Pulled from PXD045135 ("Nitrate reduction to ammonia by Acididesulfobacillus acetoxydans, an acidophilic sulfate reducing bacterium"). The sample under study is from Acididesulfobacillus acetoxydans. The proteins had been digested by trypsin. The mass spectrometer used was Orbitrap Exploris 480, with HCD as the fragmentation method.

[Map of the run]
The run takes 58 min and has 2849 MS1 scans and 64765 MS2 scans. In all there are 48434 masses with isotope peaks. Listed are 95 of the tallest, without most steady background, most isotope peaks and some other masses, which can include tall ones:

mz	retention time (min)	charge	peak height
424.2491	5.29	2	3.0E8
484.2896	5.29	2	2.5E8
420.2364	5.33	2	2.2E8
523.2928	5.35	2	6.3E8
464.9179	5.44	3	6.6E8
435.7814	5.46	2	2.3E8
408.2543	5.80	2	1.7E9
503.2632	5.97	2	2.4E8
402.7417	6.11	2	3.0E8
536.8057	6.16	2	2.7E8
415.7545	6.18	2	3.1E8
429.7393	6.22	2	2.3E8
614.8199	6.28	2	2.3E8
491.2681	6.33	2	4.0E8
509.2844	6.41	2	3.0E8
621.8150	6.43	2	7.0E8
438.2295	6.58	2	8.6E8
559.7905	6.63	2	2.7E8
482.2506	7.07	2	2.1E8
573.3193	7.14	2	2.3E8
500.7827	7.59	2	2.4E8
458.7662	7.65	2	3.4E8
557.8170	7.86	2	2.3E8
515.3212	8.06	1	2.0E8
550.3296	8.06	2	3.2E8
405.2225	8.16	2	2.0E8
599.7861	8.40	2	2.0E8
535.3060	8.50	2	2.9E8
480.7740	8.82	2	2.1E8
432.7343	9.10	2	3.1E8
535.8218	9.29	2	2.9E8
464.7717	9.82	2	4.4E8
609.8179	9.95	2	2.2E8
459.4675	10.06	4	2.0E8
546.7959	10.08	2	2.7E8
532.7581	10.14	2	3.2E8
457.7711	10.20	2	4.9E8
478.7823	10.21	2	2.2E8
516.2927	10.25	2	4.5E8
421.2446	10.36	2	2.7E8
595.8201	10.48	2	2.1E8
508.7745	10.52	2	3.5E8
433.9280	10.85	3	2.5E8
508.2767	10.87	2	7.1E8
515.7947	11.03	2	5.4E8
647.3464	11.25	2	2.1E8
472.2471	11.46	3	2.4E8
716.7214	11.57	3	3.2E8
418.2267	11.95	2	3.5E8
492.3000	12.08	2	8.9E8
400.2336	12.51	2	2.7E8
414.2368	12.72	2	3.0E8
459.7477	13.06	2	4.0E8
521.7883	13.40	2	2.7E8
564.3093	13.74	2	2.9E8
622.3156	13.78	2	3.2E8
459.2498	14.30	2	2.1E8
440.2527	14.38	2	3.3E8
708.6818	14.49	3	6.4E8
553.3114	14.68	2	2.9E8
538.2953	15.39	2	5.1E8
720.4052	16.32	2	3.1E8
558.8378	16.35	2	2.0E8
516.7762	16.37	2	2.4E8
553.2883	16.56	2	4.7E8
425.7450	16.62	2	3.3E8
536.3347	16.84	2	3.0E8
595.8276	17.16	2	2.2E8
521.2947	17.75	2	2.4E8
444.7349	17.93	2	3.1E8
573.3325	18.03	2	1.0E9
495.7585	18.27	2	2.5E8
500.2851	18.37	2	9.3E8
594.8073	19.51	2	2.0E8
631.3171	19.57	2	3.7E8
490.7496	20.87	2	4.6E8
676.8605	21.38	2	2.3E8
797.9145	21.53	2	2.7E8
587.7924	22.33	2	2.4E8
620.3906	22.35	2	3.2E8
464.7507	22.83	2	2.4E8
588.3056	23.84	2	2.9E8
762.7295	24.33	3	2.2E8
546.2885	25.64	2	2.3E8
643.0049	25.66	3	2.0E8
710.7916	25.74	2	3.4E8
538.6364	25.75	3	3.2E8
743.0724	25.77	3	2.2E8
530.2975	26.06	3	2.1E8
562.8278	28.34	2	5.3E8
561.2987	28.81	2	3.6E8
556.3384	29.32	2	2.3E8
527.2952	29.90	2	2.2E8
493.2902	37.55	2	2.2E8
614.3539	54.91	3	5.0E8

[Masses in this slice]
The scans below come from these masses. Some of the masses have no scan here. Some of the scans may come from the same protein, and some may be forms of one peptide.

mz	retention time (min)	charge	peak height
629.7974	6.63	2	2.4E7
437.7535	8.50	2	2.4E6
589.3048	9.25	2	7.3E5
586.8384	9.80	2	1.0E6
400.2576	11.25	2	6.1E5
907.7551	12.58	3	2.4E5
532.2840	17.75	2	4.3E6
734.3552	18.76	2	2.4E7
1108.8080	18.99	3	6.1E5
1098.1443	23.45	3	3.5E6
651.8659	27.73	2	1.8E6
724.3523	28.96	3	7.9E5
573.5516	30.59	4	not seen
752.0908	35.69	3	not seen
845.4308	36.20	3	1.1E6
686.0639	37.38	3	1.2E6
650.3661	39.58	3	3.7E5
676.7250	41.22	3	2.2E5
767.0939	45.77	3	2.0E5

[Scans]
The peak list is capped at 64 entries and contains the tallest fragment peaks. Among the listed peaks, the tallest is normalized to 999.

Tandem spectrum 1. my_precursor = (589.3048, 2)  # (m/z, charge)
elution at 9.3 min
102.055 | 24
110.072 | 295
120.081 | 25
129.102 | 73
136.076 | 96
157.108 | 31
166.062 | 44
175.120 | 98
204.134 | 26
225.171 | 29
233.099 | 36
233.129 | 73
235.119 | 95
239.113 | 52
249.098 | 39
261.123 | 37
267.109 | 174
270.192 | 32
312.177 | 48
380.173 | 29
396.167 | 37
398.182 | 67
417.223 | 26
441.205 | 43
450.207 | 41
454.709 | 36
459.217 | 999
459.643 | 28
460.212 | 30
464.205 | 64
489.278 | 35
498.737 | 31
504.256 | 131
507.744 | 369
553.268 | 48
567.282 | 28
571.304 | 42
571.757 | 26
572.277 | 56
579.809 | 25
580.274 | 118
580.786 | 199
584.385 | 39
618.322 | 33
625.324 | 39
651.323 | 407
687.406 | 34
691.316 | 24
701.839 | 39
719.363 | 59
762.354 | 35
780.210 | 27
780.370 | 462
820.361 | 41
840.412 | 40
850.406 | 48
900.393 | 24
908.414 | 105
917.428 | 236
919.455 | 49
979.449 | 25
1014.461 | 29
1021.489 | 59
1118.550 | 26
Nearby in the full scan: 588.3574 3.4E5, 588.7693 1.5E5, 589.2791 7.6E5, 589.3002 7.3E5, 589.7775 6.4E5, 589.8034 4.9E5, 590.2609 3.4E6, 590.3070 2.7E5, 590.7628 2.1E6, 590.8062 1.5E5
Rank 1: RLPEETGGYR
Match probability: 0.90
From: Arginine utilization regulatory protein RocR (DEACI_1137, A0A8S0WMF0)
Fragment annotation: y1 at 175.120; y5 at 553.268; y8 at 908.414; y8(2+) at 454.709; y9 at 1021.489; b2 at 270.192; b5 at 625.324; b8 at 840.412; y1-18 at 157.108; precursor-17(2+) at 580.786; imm(E) at 102.055; imm(Y) at 136.076
Probable second peptide in the scan: AGAEMTSQEVR [z=2] - y5 at 618.322; y6 at 719.363; y7 at 850.406; y8 at 979.449

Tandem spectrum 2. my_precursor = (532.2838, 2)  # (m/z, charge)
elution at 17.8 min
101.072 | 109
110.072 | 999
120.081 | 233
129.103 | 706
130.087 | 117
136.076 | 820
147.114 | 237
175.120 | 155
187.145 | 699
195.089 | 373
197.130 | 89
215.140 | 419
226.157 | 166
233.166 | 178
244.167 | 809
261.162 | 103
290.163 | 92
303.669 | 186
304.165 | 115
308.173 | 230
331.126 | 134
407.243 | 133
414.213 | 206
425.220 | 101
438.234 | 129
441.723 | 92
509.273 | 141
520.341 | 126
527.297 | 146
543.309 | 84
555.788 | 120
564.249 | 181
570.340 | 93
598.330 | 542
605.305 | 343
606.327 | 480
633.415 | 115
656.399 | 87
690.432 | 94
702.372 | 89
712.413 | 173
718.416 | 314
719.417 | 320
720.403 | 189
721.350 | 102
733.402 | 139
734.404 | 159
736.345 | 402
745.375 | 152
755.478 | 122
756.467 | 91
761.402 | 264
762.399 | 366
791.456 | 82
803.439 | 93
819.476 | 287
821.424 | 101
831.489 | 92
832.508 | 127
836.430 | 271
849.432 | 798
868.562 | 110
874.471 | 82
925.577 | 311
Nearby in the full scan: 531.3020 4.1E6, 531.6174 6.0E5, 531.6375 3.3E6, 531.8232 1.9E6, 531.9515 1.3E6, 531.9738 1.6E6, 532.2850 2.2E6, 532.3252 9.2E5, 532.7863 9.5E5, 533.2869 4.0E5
Rank 1: none found
Some peaks fit a peptide that may have been co-isolated: HGIVLLGEPK [z=2] - y1 at 147.114; b2 at 195.089; y2 at 244.167; b3 at 308.173; b4 at 407.243; y6 at 656.399; b7 at 690.432; b8 at 819.476; y9 at 925.577

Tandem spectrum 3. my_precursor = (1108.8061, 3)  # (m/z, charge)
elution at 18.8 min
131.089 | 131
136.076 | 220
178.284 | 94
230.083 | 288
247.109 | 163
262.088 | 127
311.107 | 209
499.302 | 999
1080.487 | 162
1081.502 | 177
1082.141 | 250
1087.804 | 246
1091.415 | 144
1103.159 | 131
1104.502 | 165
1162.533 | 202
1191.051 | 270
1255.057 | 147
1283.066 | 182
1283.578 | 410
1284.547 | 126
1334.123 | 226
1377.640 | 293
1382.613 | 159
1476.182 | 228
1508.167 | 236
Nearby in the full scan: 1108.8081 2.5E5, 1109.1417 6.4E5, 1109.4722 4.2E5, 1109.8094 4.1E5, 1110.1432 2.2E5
Rank 1: YM[Oxidation]NM[Oxidation]STGQGDSRGPWNQGSGTSYESDPNLR
Match probability: 0.60
From: Catalase (DEACI_1296, A0A8S0VWA6), if the peptide is right
Fragment annotation: y4 at 499.302; y9 at 1080.487; y13 at 1382.613; y20(2+) at 1104.502; y24(2+) at 1283.066; b2 at 311.107; b2-64 at 247.109; imm(Y) at 136.076; y24(2+)+i at 1283.578

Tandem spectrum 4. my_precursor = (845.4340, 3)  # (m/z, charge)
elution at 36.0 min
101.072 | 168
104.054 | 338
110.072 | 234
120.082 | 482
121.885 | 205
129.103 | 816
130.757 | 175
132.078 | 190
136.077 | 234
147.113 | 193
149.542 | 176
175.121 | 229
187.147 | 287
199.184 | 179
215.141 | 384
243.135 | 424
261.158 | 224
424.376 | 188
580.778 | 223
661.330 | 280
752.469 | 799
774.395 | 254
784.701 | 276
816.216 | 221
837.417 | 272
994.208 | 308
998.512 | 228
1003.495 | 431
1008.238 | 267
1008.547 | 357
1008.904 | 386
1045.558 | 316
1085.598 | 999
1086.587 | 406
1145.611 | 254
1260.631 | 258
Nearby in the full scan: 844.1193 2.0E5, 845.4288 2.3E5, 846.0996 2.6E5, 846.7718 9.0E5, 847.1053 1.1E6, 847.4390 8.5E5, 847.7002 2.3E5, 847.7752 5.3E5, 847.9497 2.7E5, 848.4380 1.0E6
Rank 1: no confident match

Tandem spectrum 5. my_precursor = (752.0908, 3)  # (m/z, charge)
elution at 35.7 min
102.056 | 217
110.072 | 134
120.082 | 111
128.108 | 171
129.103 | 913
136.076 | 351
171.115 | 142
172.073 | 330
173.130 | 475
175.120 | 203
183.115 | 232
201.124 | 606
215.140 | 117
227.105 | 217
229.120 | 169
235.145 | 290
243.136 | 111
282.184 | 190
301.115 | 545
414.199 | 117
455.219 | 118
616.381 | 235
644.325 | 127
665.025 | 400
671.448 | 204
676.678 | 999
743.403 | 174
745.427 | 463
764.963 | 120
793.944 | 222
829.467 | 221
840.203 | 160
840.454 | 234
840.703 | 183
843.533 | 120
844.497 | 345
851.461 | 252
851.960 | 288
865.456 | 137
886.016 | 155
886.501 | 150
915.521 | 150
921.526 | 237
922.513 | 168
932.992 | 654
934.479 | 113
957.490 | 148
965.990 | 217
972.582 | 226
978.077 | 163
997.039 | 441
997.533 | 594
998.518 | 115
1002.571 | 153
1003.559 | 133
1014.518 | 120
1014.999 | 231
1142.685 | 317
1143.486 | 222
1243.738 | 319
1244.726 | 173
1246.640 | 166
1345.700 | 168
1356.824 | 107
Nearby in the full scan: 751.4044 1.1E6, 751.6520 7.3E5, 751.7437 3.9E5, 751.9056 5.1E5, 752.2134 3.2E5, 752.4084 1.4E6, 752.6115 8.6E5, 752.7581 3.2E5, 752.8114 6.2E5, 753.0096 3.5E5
Rank 1: not identified

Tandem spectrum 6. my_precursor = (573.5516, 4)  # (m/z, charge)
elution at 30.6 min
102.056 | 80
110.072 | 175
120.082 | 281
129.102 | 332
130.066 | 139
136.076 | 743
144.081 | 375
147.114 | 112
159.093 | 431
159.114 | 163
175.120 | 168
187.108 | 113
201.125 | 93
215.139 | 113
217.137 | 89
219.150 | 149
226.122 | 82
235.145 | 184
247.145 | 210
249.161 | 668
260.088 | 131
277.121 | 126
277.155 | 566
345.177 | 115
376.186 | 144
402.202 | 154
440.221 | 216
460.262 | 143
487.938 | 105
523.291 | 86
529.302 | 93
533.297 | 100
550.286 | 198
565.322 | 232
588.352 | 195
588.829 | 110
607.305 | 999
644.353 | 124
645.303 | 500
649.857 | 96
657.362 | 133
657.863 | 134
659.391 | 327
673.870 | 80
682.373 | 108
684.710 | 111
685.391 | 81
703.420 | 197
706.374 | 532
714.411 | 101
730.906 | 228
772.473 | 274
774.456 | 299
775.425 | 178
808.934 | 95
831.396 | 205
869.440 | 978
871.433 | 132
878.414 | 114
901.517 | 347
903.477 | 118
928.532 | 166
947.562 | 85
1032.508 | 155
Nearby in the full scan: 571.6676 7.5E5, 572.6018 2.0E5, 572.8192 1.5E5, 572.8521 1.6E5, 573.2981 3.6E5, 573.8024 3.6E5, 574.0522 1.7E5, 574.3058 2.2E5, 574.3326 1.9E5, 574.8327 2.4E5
Rank 1: LREMDWPQGLHPAGSLWAVK
Match probability: 0.90
From: Carbamoyl phosphate synthase large chain (carB, A0A8S0XCU6)
Fragment annotation: y1 at 147.114; y3(2+) at 159.114; y6 at 703.420; y9 at 928.532; y10(2+) at 533.297; y13(2+) at 682.373; y14(2+) at 730.906; b5 at 645.303; b6 at 831.396; y1-18 at 129.102; y13-17(2+) at 673.870; imm(E) at 102.056; imm(H) at 110.072; imm(W) at 159.093
Probable second peptide in the scan: LYYVGPMFR [z=2] - y1 at 175.120; b2 at 277.155; b3 at 440.221; y4 at 550.286; y5 at 607.305; y6 at 706.374; y7 at 869.440; y8 at 1032.508

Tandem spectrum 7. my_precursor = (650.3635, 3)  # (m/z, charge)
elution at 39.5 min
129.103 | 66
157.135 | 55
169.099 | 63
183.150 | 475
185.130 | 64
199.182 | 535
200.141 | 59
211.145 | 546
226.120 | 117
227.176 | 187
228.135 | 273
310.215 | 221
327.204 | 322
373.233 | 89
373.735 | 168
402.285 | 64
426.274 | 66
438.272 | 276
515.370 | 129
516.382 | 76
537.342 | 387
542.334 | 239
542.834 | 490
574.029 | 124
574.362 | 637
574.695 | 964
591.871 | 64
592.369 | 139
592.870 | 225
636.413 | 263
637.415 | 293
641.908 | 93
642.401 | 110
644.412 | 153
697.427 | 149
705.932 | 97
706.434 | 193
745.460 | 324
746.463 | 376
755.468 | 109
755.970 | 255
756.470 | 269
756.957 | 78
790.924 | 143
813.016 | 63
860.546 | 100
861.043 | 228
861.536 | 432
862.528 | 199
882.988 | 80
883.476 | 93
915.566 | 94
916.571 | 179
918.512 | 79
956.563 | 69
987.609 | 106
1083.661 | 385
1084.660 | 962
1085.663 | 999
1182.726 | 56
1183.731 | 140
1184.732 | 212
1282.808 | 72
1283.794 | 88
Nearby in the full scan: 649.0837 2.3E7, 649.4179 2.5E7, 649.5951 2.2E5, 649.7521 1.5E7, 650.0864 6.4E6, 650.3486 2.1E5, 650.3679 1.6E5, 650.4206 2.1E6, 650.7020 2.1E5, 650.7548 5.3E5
Rank 1: IAALSGWNPYFLTALRR
Match probability: 0.30
From: Carbamoyl phosphate synthase large chain (carB, A0A8S0XCU6), if the peptide is right
Fragment annotation: y13(2+) at 790.924; y15(2+) at 882.988; y16(2+) at 918.512; b2 at 185.130; b5-18 at 438.272; a2 at 157.135
Probable second peptide in the scan: LLPLVQVVPAGITEIVRK [z=3] - b2 at 227.176; y3 at 402.285; y4 at 515.370; y5 at 644.412; y6 at 745.460; y8 at 915.566; y11 at 1182.726

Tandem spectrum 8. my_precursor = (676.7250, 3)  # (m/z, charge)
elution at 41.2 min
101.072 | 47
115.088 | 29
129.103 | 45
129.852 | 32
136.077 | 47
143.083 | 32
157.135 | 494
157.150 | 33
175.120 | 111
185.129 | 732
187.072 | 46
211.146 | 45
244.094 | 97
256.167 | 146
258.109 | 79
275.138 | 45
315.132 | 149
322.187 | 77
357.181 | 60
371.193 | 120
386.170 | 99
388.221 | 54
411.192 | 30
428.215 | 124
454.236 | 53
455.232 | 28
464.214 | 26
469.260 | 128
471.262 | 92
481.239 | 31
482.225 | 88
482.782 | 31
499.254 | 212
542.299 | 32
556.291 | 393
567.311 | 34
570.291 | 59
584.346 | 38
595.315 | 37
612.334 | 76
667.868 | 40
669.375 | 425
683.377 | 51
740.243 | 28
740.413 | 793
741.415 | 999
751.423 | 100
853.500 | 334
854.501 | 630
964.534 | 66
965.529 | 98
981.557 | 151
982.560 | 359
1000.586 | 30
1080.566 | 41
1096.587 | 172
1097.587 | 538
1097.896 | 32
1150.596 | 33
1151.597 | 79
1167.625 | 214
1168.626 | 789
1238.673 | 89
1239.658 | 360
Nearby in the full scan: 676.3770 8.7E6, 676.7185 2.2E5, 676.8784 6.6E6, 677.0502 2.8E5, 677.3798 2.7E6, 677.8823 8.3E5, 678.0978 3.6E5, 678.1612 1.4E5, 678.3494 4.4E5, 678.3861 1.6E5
Rank 1: no confident match
Some peaks fit a peptide that may have been co-isolated: IAADQLALSFFR [z=2] - y1 at 175.120; b2 at 185.129; b3 at 256.167; y2 at 322.187; b4 at 371.193; b5 at 499.254; y4 at 556.291; b6 at 612.334; y5 at 669.375; b7 at 683.377; y6 at 740.413; y8 at 981.557

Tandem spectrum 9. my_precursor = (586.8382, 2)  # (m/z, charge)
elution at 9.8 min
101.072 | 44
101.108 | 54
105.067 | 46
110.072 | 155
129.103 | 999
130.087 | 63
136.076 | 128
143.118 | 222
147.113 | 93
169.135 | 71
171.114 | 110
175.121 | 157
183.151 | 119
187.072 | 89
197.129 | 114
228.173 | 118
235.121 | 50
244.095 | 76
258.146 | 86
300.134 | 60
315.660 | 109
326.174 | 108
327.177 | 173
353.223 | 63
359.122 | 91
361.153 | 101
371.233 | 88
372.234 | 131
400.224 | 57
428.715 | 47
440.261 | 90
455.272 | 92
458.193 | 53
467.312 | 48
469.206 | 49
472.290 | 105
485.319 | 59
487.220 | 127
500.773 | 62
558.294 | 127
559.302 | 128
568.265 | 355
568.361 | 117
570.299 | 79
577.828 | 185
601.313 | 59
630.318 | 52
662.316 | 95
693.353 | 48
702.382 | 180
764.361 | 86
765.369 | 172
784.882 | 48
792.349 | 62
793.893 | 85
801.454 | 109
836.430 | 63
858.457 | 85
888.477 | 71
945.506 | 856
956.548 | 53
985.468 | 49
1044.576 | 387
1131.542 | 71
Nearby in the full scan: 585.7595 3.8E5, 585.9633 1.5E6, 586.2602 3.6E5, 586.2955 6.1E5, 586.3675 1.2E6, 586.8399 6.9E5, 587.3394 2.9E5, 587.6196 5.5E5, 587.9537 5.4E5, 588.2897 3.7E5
Rank 1: KVGSVTESPLR
Match probability: 0.99
From: Arginine utilization regulatory protein RocR (DEACI_1137, A0A8S0WMF0)
Fragment annotation: y1 at 175.121; y4 at 472.290; y6 at 702.382; y7 at 801.454; y8 at 888.477; y9 at 945.506; y10 at 1044.576; b2 at 228.173; y4-17 at 455.272; a1 at 101.108; precursor-18(2+) at 577.828

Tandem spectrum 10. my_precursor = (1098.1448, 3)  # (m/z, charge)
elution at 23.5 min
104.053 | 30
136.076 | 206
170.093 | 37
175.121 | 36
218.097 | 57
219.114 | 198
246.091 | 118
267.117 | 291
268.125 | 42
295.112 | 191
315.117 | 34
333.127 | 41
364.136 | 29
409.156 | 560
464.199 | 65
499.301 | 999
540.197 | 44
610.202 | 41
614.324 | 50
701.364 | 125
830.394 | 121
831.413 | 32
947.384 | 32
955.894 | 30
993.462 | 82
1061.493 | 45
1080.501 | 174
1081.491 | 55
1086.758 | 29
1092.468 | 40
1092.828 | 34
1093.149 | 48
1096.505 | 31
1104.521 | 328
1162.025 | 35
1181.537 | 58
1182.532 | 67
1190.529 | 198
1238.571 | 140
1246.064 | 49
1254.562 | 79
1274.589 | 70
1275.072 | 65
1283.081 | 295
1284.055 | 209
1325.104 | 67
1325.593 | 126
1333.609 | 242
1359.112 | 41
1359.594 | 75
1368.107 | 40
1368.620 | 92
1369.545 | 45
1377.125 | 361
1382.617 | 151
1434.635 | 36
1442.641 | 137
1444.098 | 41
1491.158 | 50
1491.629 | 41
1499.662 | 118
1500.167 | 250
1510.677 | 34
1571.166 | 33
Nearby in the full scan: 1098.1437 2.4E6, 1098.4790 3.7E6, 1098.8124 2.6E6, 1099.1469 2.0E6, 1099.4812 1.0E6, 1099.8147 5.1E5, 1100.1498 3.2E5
Rank 1: YMNMSTGQGDSRGPWNQGSGTSYESDPNLR
Match probability: 0.99
From: Catalase (DEACI_1296, A0A8S0VWA6)
Fragment annotation: y1 at 175.121; y4 at 499.301; y5 at 614.324; y6 at 701.364; y7 at 830.394; y8 at 993.462; y9 at 1080.501; y10 at 1181.537; y11 at 1238.571; y12 at 1325.593; y13 at 1382.617; y14 at 1510.677; y20(2+) at 1104.521; y21(2+) at 1162.025; y22(2+) at 1190.529; y23(2+) at 1254.562; y24(2+) at 1283.081; y25(2+) at 1333.609; y26(2+) at 1377.125; y27(2+) at 1442.641; y28(2+) at 1499.662; b2 at 295.112; b3 at 409.156; b4 at 540.197; b17(2+) at 955.894; y23-17(2+) at 1246.064; y25-17(2+) at 1325.104; y26-18(2+) at 1368.107; y26-17(2+) at 1368.620; y28-17(2+) at 1491.158; b5-17 at 610.202; b17-17(2+) at 947.384; a2 at 267.117; precursor-17(3+) at 1092.468; int(MN-28) at 218.097; int(MN) at 246.091; int(NMS) at 333.127; imm(M) at 104.053; imm(Y) at 136.076; y10+i at 1182.532; y28(2+)+i at 1500.167

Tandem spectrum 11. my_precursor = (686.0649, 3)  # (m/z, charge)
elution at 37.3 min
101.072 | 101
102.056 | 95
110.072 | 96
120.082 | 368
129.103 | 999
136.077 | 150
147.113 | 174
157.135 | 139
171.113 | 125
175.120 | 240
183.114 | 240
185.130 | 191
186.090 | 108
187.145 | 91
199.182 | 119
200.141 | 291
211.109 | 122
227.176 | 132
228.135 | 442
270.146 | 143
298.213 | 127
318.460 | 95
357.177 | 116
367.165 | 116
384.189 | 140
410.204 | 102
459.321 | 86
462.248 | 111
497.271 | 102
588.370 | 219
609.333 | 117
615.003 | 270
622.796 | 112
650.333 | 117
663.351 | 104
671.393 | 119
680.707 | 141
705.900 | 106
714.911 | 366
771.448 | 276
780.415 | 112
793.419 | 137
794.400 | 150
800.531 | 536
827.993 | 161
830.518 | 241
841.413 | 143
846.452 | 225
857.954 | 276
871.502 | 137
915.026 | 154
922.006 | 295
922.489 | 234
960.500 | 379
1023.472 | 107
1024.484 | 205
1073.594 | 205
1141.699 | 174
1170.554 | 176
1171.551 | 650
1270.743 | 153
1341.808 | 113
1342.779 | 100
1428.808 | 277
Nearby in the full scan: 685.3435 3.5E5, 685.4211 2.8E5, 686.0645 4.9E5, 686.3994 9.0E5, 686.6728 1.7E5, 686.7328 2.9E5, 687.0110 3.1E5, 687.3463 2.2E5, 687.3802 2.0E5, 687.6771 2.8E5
Rank 1: LNSSLLSAENNIIVEALKK
Match probability: 0.99
From: Arginine utilization regulatory protein RocR (DEACI_1137, A0A8S0WMF0)
Fragment annotation: y1 at 147.113; y5 at 588.370; y7 at 800.531; y10 at 1141.699; y11 at 1270.743; y12(2+) at 671.393; y13 at 1428.808; y13(2+) at 714.911; y14(2+) at 771.448; y15(2+) at 827.993; y16(2+) at 871.502; y17(2+) at 915.026; b2 at 228.135; y1-18 at 129.103; y13-18(2+) at 705.900; b2-17 at 211.109; b4-18 at 384.189; b5-18 at 497.271; a2 at 200.141; imm(E) at 102.056

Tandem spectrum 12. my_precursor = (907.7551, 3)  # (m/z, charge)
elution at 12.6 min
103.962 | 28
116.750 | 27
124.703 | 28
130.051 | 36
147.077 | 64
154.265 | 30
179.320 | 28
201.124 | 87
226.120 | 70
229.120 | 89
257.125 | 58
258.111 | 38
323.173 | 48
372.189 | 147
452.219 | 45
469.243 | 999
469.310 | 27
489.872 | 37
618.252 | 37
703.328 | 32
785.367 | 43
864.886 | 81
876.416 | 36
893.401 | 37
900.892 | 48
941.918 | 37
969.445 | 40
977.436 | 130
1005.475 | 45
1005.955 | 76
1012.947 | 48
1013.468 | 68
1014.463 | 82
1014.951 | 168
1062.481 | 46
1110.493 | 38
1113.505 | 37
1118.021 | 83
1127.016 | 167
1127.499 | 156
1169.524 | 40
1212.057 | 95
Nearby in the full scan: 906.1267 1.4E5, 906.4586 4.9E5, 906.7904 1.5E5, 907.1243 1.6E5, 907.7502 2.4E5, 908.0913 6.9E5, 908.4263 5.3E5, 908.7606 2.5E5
Rank 1: EVAPGYNDHTRNNPGYNQPQPPQQ
Match probability: 0.90
From: Catalase (DEACI_1296, A0A8S0VWA6)
Fragment annotation: y1 at 147.077; y3 at 372.189; y4 at 469.243; b2 at 229.120; b16(2+) at 893.401; b18(2+) at 1014.463; b20(2+) at 1127.016; y1-17 at 130.051; y2-18 at 257.125; y2-17 at 258.111; y4-17 at 452.219; b17-17(2+) at 941.918; a2 at 201.124; int(QP) at 226.120; int(PQP) at 323.173

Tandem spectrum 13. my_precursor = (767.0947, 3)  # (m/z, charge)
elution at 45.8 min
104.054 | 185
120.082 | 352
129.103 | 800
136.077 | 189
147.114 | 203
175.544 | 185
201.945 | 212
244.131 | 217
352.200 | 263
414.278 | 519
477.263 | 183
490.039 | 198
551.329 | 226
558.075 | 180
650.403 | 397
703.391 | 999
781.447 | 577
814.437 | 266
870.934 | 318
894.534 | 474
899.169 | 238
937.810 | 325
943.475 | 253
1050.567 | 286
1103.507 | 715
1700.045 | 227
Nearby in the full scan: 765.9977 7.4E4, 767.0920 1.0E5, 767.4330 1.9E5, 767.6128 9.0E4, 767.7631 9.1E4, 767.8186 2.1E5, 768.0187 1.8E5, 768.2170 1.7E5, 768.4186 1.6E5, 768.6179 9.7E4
Rank 1: unidentified

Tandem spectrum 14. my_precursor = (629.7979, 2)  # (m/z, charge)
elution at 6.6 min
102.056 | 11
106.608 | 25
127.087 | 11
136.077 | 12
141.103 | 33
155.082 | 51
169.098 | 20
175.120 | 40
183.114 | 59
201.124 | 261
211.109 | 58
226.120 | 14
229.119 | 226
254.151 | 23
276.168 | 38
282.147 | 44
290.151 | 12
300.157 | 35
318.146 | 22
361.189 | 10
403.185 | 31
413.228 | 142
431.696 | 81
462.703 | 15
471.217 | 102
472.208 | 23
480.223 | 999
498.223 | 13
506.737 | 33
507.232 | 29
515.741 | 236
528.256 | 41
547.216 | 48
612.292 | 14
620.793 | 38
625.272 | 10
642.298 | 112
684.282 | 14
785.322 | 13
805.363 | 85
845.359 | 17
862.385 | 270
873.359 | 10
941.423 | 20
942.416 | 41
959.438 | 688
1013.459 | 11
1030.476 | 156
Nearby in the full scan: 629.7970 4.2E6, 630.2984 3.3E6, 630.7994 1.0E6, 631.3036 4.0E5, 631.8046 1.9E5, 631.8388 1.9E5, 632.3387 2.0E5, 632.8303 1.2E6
Rank 1: EVAPGYNDHTR
Match probability: 0.99
From: Catalase (DEACI_1296, A0A8S0VWA6)
Fragment annotation: y1 at 175.120; y2 at 276.168; y3 at 413.228; y4 at 528.256; y5 at 642.298; y6 at 805.363; y6(2+) at 403.185; y7 at 862.385; y7(2+) at 431.696; y8 at 959.438; y8(2+) at 480.223; y9 at 1030.476; y9(2+) at 515.741; b2 at 229.119; b3 at 300.157; y5-17 at 625.272; y7-17 at 845.359; y8-18 at 941.423; y8-17 at 942.416; y8-18(2+) at 471.217; y9-18(2+) at 506.737; y9-17(2+) at 507.232; b2-18 at 211.109; b3-18 at 282.147; a1 at 102.056; a2 at 201.124; precursor-18(2+) at 620.793; int(PG-28) at 127.087; int(AP-28) at 141.103; int(PG) at 155.082; int(AP) at 169.098; int(APG) at 226.120; int(PGY) at 318.146; int(PGYND) at 547.216; int(PGYNDH) at 684.282; imm(Y) at 136.077

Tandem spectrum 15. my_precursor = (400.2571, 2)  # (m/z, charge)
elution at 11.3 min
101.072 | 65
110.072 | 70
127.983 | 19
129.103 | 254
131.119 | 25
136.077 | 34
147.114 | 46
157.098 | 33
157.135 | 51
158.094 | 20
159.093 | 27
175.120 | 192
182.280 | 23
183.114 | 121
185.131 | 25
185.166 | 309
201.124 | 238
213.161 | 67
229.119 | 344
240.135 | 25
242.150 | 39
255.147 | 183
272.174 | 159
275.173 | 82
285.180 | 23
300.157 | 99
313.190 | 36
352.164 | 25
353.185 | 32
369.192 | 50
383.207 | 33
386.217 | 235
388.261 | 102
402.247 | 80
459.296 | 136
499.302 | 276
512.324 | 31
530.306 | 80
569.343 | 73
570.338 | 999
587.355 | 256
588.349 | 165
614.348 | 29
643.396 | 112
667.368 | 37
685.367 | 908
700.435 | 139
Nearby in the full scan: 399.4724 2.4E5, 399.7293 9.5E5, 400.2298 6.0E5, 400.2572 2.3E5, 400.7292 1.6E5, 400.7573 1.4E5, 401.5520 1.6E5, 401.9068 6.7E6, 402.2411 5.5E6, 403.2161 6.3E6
Rank 1: VLQALGAK
Match probability: 0.99
From: Carbamoyl phosphate synthase large chain (carB, A0A8S0XCU6)
Fragment annotation: y1 at 147.114; y3 at 275.173; y4 at 388.261; y5 at 459.296; y6 at 587.355; y7 at 700.435; b2 at 213.161; y1-18 at 129.103; y2-17 at 201.124; a2 at 185.166; int(ALG) at 242.150; int(LQA) at 313.190; imm(Q) at 101.072
Probable second peptide in the scan: LDALNPR [z=2] - y1 at 175.120; b2 at 229.119; y2 at 272.174; b3 at 300.157; y3 at 386.217; y4 at 499.302; y5 at 570.338; y6 at 685.367

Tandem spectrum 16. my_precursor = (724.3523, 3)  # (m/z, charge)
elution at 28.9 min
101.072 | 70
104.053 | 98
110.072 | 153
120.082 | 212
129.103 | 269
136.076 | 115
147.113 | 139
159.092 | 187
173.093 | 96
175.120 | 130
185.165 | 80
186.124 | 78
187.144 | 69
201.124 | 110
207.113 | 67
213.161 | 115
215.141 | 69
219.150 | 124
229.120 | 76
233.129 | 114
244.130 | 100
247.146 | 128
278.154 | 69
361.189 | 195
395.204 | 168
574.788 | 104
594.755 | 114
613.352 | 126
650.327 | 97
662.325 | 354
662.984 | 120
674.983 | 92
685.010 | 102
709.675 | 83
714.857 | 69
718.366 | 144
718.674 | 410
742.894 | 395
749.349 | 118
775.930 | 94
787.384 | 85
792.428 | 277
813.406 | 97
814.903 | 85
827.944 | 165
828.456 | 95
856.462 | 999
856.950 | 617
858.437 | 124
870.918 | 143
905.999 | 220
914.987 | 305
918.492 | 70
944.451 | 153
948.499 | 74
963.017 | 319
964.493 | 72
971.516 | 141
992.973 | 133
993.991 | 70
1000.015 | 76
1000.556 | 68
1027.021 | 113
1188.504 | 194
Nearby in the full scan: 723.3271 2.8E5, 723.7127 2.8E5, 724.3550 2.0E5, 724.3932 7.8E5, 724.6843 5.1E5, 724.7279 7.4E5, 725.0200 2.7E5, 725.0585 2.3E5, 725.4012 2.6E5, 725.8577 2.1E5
Rank 1: WPFDKFSDADRELGTQMK
Match probability: 0.90
From: Carbamoyl phosphate synthase large chain (carB, A0A8S0XCU6)
Fragment annotation: y1 at 147.113; y2 at 278.154; y10(2+) at 574.788; y13(2+) at 749.349; y14(2+) at 813.406; y15(2+) at 870.918; y16(2+) at 944.451; y17(2+) at 992.973; y17(3+) at 662.325; y1-18 at 129.103; precursor-17(3+) at 718.674; imm(Q) at 101.072; imm(M) at 104.053; imm(F) at 120.082; imm(W) at 159.092

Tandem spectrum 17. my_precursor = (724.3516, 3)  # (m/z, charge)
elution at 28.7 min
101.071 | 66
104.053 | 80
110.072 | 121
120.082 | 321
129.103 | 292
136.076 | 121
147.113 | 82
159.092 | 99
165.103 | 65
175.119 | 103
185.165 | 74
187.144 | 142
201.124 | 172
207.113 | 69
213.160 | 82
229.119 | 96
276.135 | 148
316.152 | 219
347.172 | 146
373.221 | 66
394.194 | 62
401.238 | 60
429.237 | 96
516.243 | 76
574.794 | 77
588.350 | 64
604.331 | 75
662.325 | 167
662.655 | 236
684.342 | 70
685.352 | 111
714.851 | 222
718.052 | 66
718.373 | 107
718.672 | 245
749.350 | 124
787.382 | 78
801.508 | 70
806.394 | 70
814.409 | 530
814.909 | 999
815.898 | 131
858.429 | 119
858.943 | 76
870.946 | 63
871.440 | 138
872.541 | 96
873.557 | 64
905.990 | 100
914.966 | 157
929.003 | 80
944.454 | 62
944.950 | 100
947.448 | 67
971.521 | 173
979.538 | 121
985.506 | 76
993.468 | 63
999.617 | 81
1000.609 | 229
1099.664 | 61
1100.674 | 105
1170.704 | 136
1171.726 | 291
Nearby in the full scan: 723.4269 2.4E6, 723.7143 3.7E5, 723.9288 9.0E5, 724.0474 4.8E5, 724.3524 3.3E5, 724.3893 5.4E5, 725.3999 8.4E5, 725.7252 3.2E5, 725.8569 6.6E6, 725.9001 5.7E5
The same precursor as scan 16 and at about the same time. The peaks in common include that scan's y1, y10(2+), y13(2+), y16(2+) and y17(3+).
Rank 1: WPFDKFSDADRELGTQMK
Match probability: 0.90
From: Carbamoyl phosphate synthase large chain (carB, A0A8S0XCU6)
Fragment annotation: y1 at 147.113; y7 at 806.394; y10(2+) at 574.794; y13(2+) at 749.350; y16(2+) at 944.454; y17(3+) at 662.325; b16(2+) at 947.448; y1-18 at 129.103; precursor-17(3+) at 718.672; imm(Q) at 101.071; imm(M) at 104.053; imm(F) at 120.082; imm(W) at 159.092; y17(3+)+i at 662.655; y16(2+)+i at 944.950

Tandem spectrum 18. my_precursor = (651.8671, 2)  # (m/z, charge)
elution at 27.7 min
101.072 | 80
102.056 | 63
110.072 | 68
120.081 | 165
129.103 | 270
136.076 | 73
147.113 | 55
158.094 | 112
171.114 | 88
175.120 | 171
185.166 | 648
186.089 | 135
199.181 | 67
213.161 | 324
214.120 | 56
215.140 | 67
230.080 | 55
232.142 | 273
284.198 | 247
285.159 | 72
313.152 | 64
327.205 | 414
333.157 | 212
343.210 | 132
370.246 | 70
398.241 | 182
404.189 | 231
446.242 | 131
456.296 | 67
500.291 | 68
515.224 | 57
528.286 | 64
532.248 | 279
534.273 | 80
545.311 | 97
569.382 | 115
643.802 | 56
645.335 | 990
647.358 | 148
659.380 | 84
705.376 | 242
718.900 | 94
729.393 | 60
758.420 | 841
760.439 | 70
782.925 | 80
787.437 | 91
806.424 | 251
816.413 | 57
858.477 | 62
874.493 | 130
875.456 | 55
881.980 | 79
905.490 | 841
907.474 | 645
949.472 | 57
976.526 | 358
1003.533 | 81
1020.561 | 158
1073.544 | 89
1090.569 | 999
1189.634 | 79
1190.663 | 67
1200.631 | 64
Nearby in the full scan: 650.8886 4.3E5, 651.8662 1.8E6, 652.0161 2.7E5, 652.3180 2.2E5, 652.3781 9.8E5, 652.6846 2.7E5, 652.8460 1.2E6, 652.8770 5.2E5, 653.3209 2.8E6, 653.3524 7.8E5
Rank 1: LVNAFILQGDGR
Match probability: 0.99
From: Endonuclease, Uma2 (Restriction endonuclease fold) (DEACI_2387, A0A8S0W8B9)
Fragment annotation: y1 at 175.120; y2 at 232.142; y4 at 404.189; y5 at 532.248; y6 at 645.335; y7 at 758.420; y8 at 905.490; y9 at 976.526; y10 at 1090.569; y11 at 1189.634; b2 at 213.161; b3 at 327.205; b4 at 398.241; b5 at 545.311; y1-17 at 158.094; y5-17 at 515.224; y10-17 at 1073.544; b5-17 at 528.286; a2 at 185.166; a4 at 370.246; int(NA) at 186.089; int(VN) at 214.120; int(GDG) at 230.080; int(VNA) at 285.159; int(NAF) at 333.157; int(NAFI) at 446.242; imm(Q) at 101.072; imm(F) at 120.081
Probable second peptide in the scan: LGLITTGGTIAMR [z=2] - b2 at 171.114; b3 at 284.198; y7 at 705.376; y8 at 806.424; y9 at 907.474; y10 at 1020.561; y12 at 1190.663

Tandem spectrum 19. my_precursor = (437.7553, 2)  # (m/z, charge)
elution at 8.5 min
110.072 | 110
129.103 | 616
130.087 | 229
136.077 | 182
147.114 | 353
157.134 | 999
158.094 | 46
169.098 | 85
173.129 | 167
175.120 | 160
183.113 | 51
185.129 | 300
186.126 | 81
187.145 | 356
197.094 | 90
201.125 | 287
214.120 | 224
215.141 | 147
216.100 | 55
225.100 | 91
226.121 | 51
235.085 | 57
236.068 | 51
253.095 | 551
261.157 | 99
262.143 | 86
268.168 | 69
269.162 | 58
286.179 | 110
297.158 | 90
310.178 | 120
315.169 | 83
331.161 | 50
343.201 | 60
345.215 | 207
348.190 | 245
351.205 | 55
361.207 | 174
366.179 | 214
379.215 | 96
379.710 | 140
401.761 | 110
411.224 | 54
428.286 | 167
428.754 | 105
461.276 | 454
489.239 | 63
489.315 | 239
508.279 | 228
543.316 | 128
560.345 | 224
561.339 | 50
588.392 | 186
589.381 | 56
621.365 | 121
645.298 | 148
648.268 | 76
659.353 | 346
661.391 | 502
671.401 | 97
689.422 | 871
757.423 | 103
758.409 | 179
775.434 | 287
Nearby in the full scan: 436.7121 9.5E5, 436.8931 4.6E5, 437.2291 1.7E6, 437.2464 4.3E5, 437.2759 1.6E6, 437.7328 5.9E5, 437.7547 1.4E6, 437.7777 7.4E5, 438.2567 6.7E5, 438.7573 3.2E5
Rank 1: VNTVLSNK
Match probability: 0.99
From: Flagellar protein FliL (DEACI_0264, A0A8S0WHW7)
Fragment annotation: y1 at 147.114; y2 at 261.157; y3 at 348.190; y4 at 461.276; y5 at 560.345; y6 at 661.391; y7 at 775.434; b2 at 214.120; b3 at 315.169; y1-18 at 129.103; y1-17 at 130.087; y3-17 at 331.161; y5-17 at 543.316; y7-18 at 757.423; y7-17 at 758.409; y7-18(2+) at 379.215; y7-17(2+) at 379.710; b2-17 at 197.094; b3-18 at 297.158; a2 at 186.126; precursor-18(2+) at 428.754
Probable second peptide in the scan: DHIPTYK [z=2] - b2 at 253.095; y2 at 310.178; b3 at 366.179; y3 at 411.224; y4 at 508.279; y5 at 621.365

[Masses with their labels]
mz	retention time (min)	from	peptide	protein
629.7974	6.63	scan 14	EVAPGYNDHTR	Catalase (A0A8S0VWA6)
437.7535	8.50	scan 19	VNTVLSNK	Flagellar protein FliL (A0A8S0WHW7)
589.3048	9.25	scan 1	RLPEETGGYR	Arginine utilization regulatory protein RocR (A0A8S0WMF0)
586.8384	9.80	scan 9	KVGSVTESPLR	Arginine utilization regulatory protein RocR (A0A8S0WMF0)
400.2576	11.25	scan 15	VLQALGAK	carB
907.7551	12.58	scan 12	EVAPGYNDHTRNNPGYNQPQPPQQ	Catalase (A0A8S0VWA6)
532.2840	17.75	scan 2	not assigned	-
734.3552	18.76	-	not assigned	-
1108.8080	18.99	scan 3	YM[Oxidation]NM[Oxidation]STGQGDSRGPWNQGSGTSYESDPNLR (uncertain)	Catalase (A0A8S0VWA6), if the peptide is right
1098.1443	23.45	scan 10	YMNMSTGQGDSRGPWNQGSGTSYESDPNLR	Catalase (A0A8S0VWA6)
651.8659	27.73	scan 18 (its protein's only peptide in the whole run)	LVNAFILQGDGR	Endonuclease, Uma2 (Restriction endonuclease fold) (A0A8S0W8B9) (rests on one peptide)
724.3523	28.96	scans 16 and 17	WPFDKFSDADRELGTQMK	carB
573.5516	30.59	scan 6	LREMDWPQGLHPAGSLWAVK	carB
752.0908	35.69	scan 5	not assigned	-
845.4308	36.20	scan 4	not assigned	-
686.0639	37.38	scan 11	LNSSLLSAENNIIVEALKK	Arginine utilization regulatory protein RocR (A0A8S0WMF0)
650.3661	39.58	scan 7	IAALSGWNPYFLTALRR (only a guess)	carB, if the peptide is right
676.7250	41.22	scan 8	not assigned	-
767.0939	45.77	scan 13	not assigned	-

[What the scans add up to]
- Scans 1, 9 and 11: 3 peptides of Arginine utilization regulatory protein RocR (DEACI_1137, A0A8S0WMF0). These scans cover residues 76-85, 374-384 and 517-535 of its 570 residues.
- Scans 6, 15, 16 and 17: 3 peptides of Carbamoyl phosphate synthase large chain (carB, A0A8S0XCU6). These scans cover residues 359-376, 672-679 and 864-883 of its 1058 residues. Scan 7 may belong here too.
- Scans 10, 12 and 14: 3 peptides of Catalase (DEACI_1296, A0A8S0VWA6). These scans cover residues 196-225 and 243-266 of its 266 residues. Scan 3 may belong here too.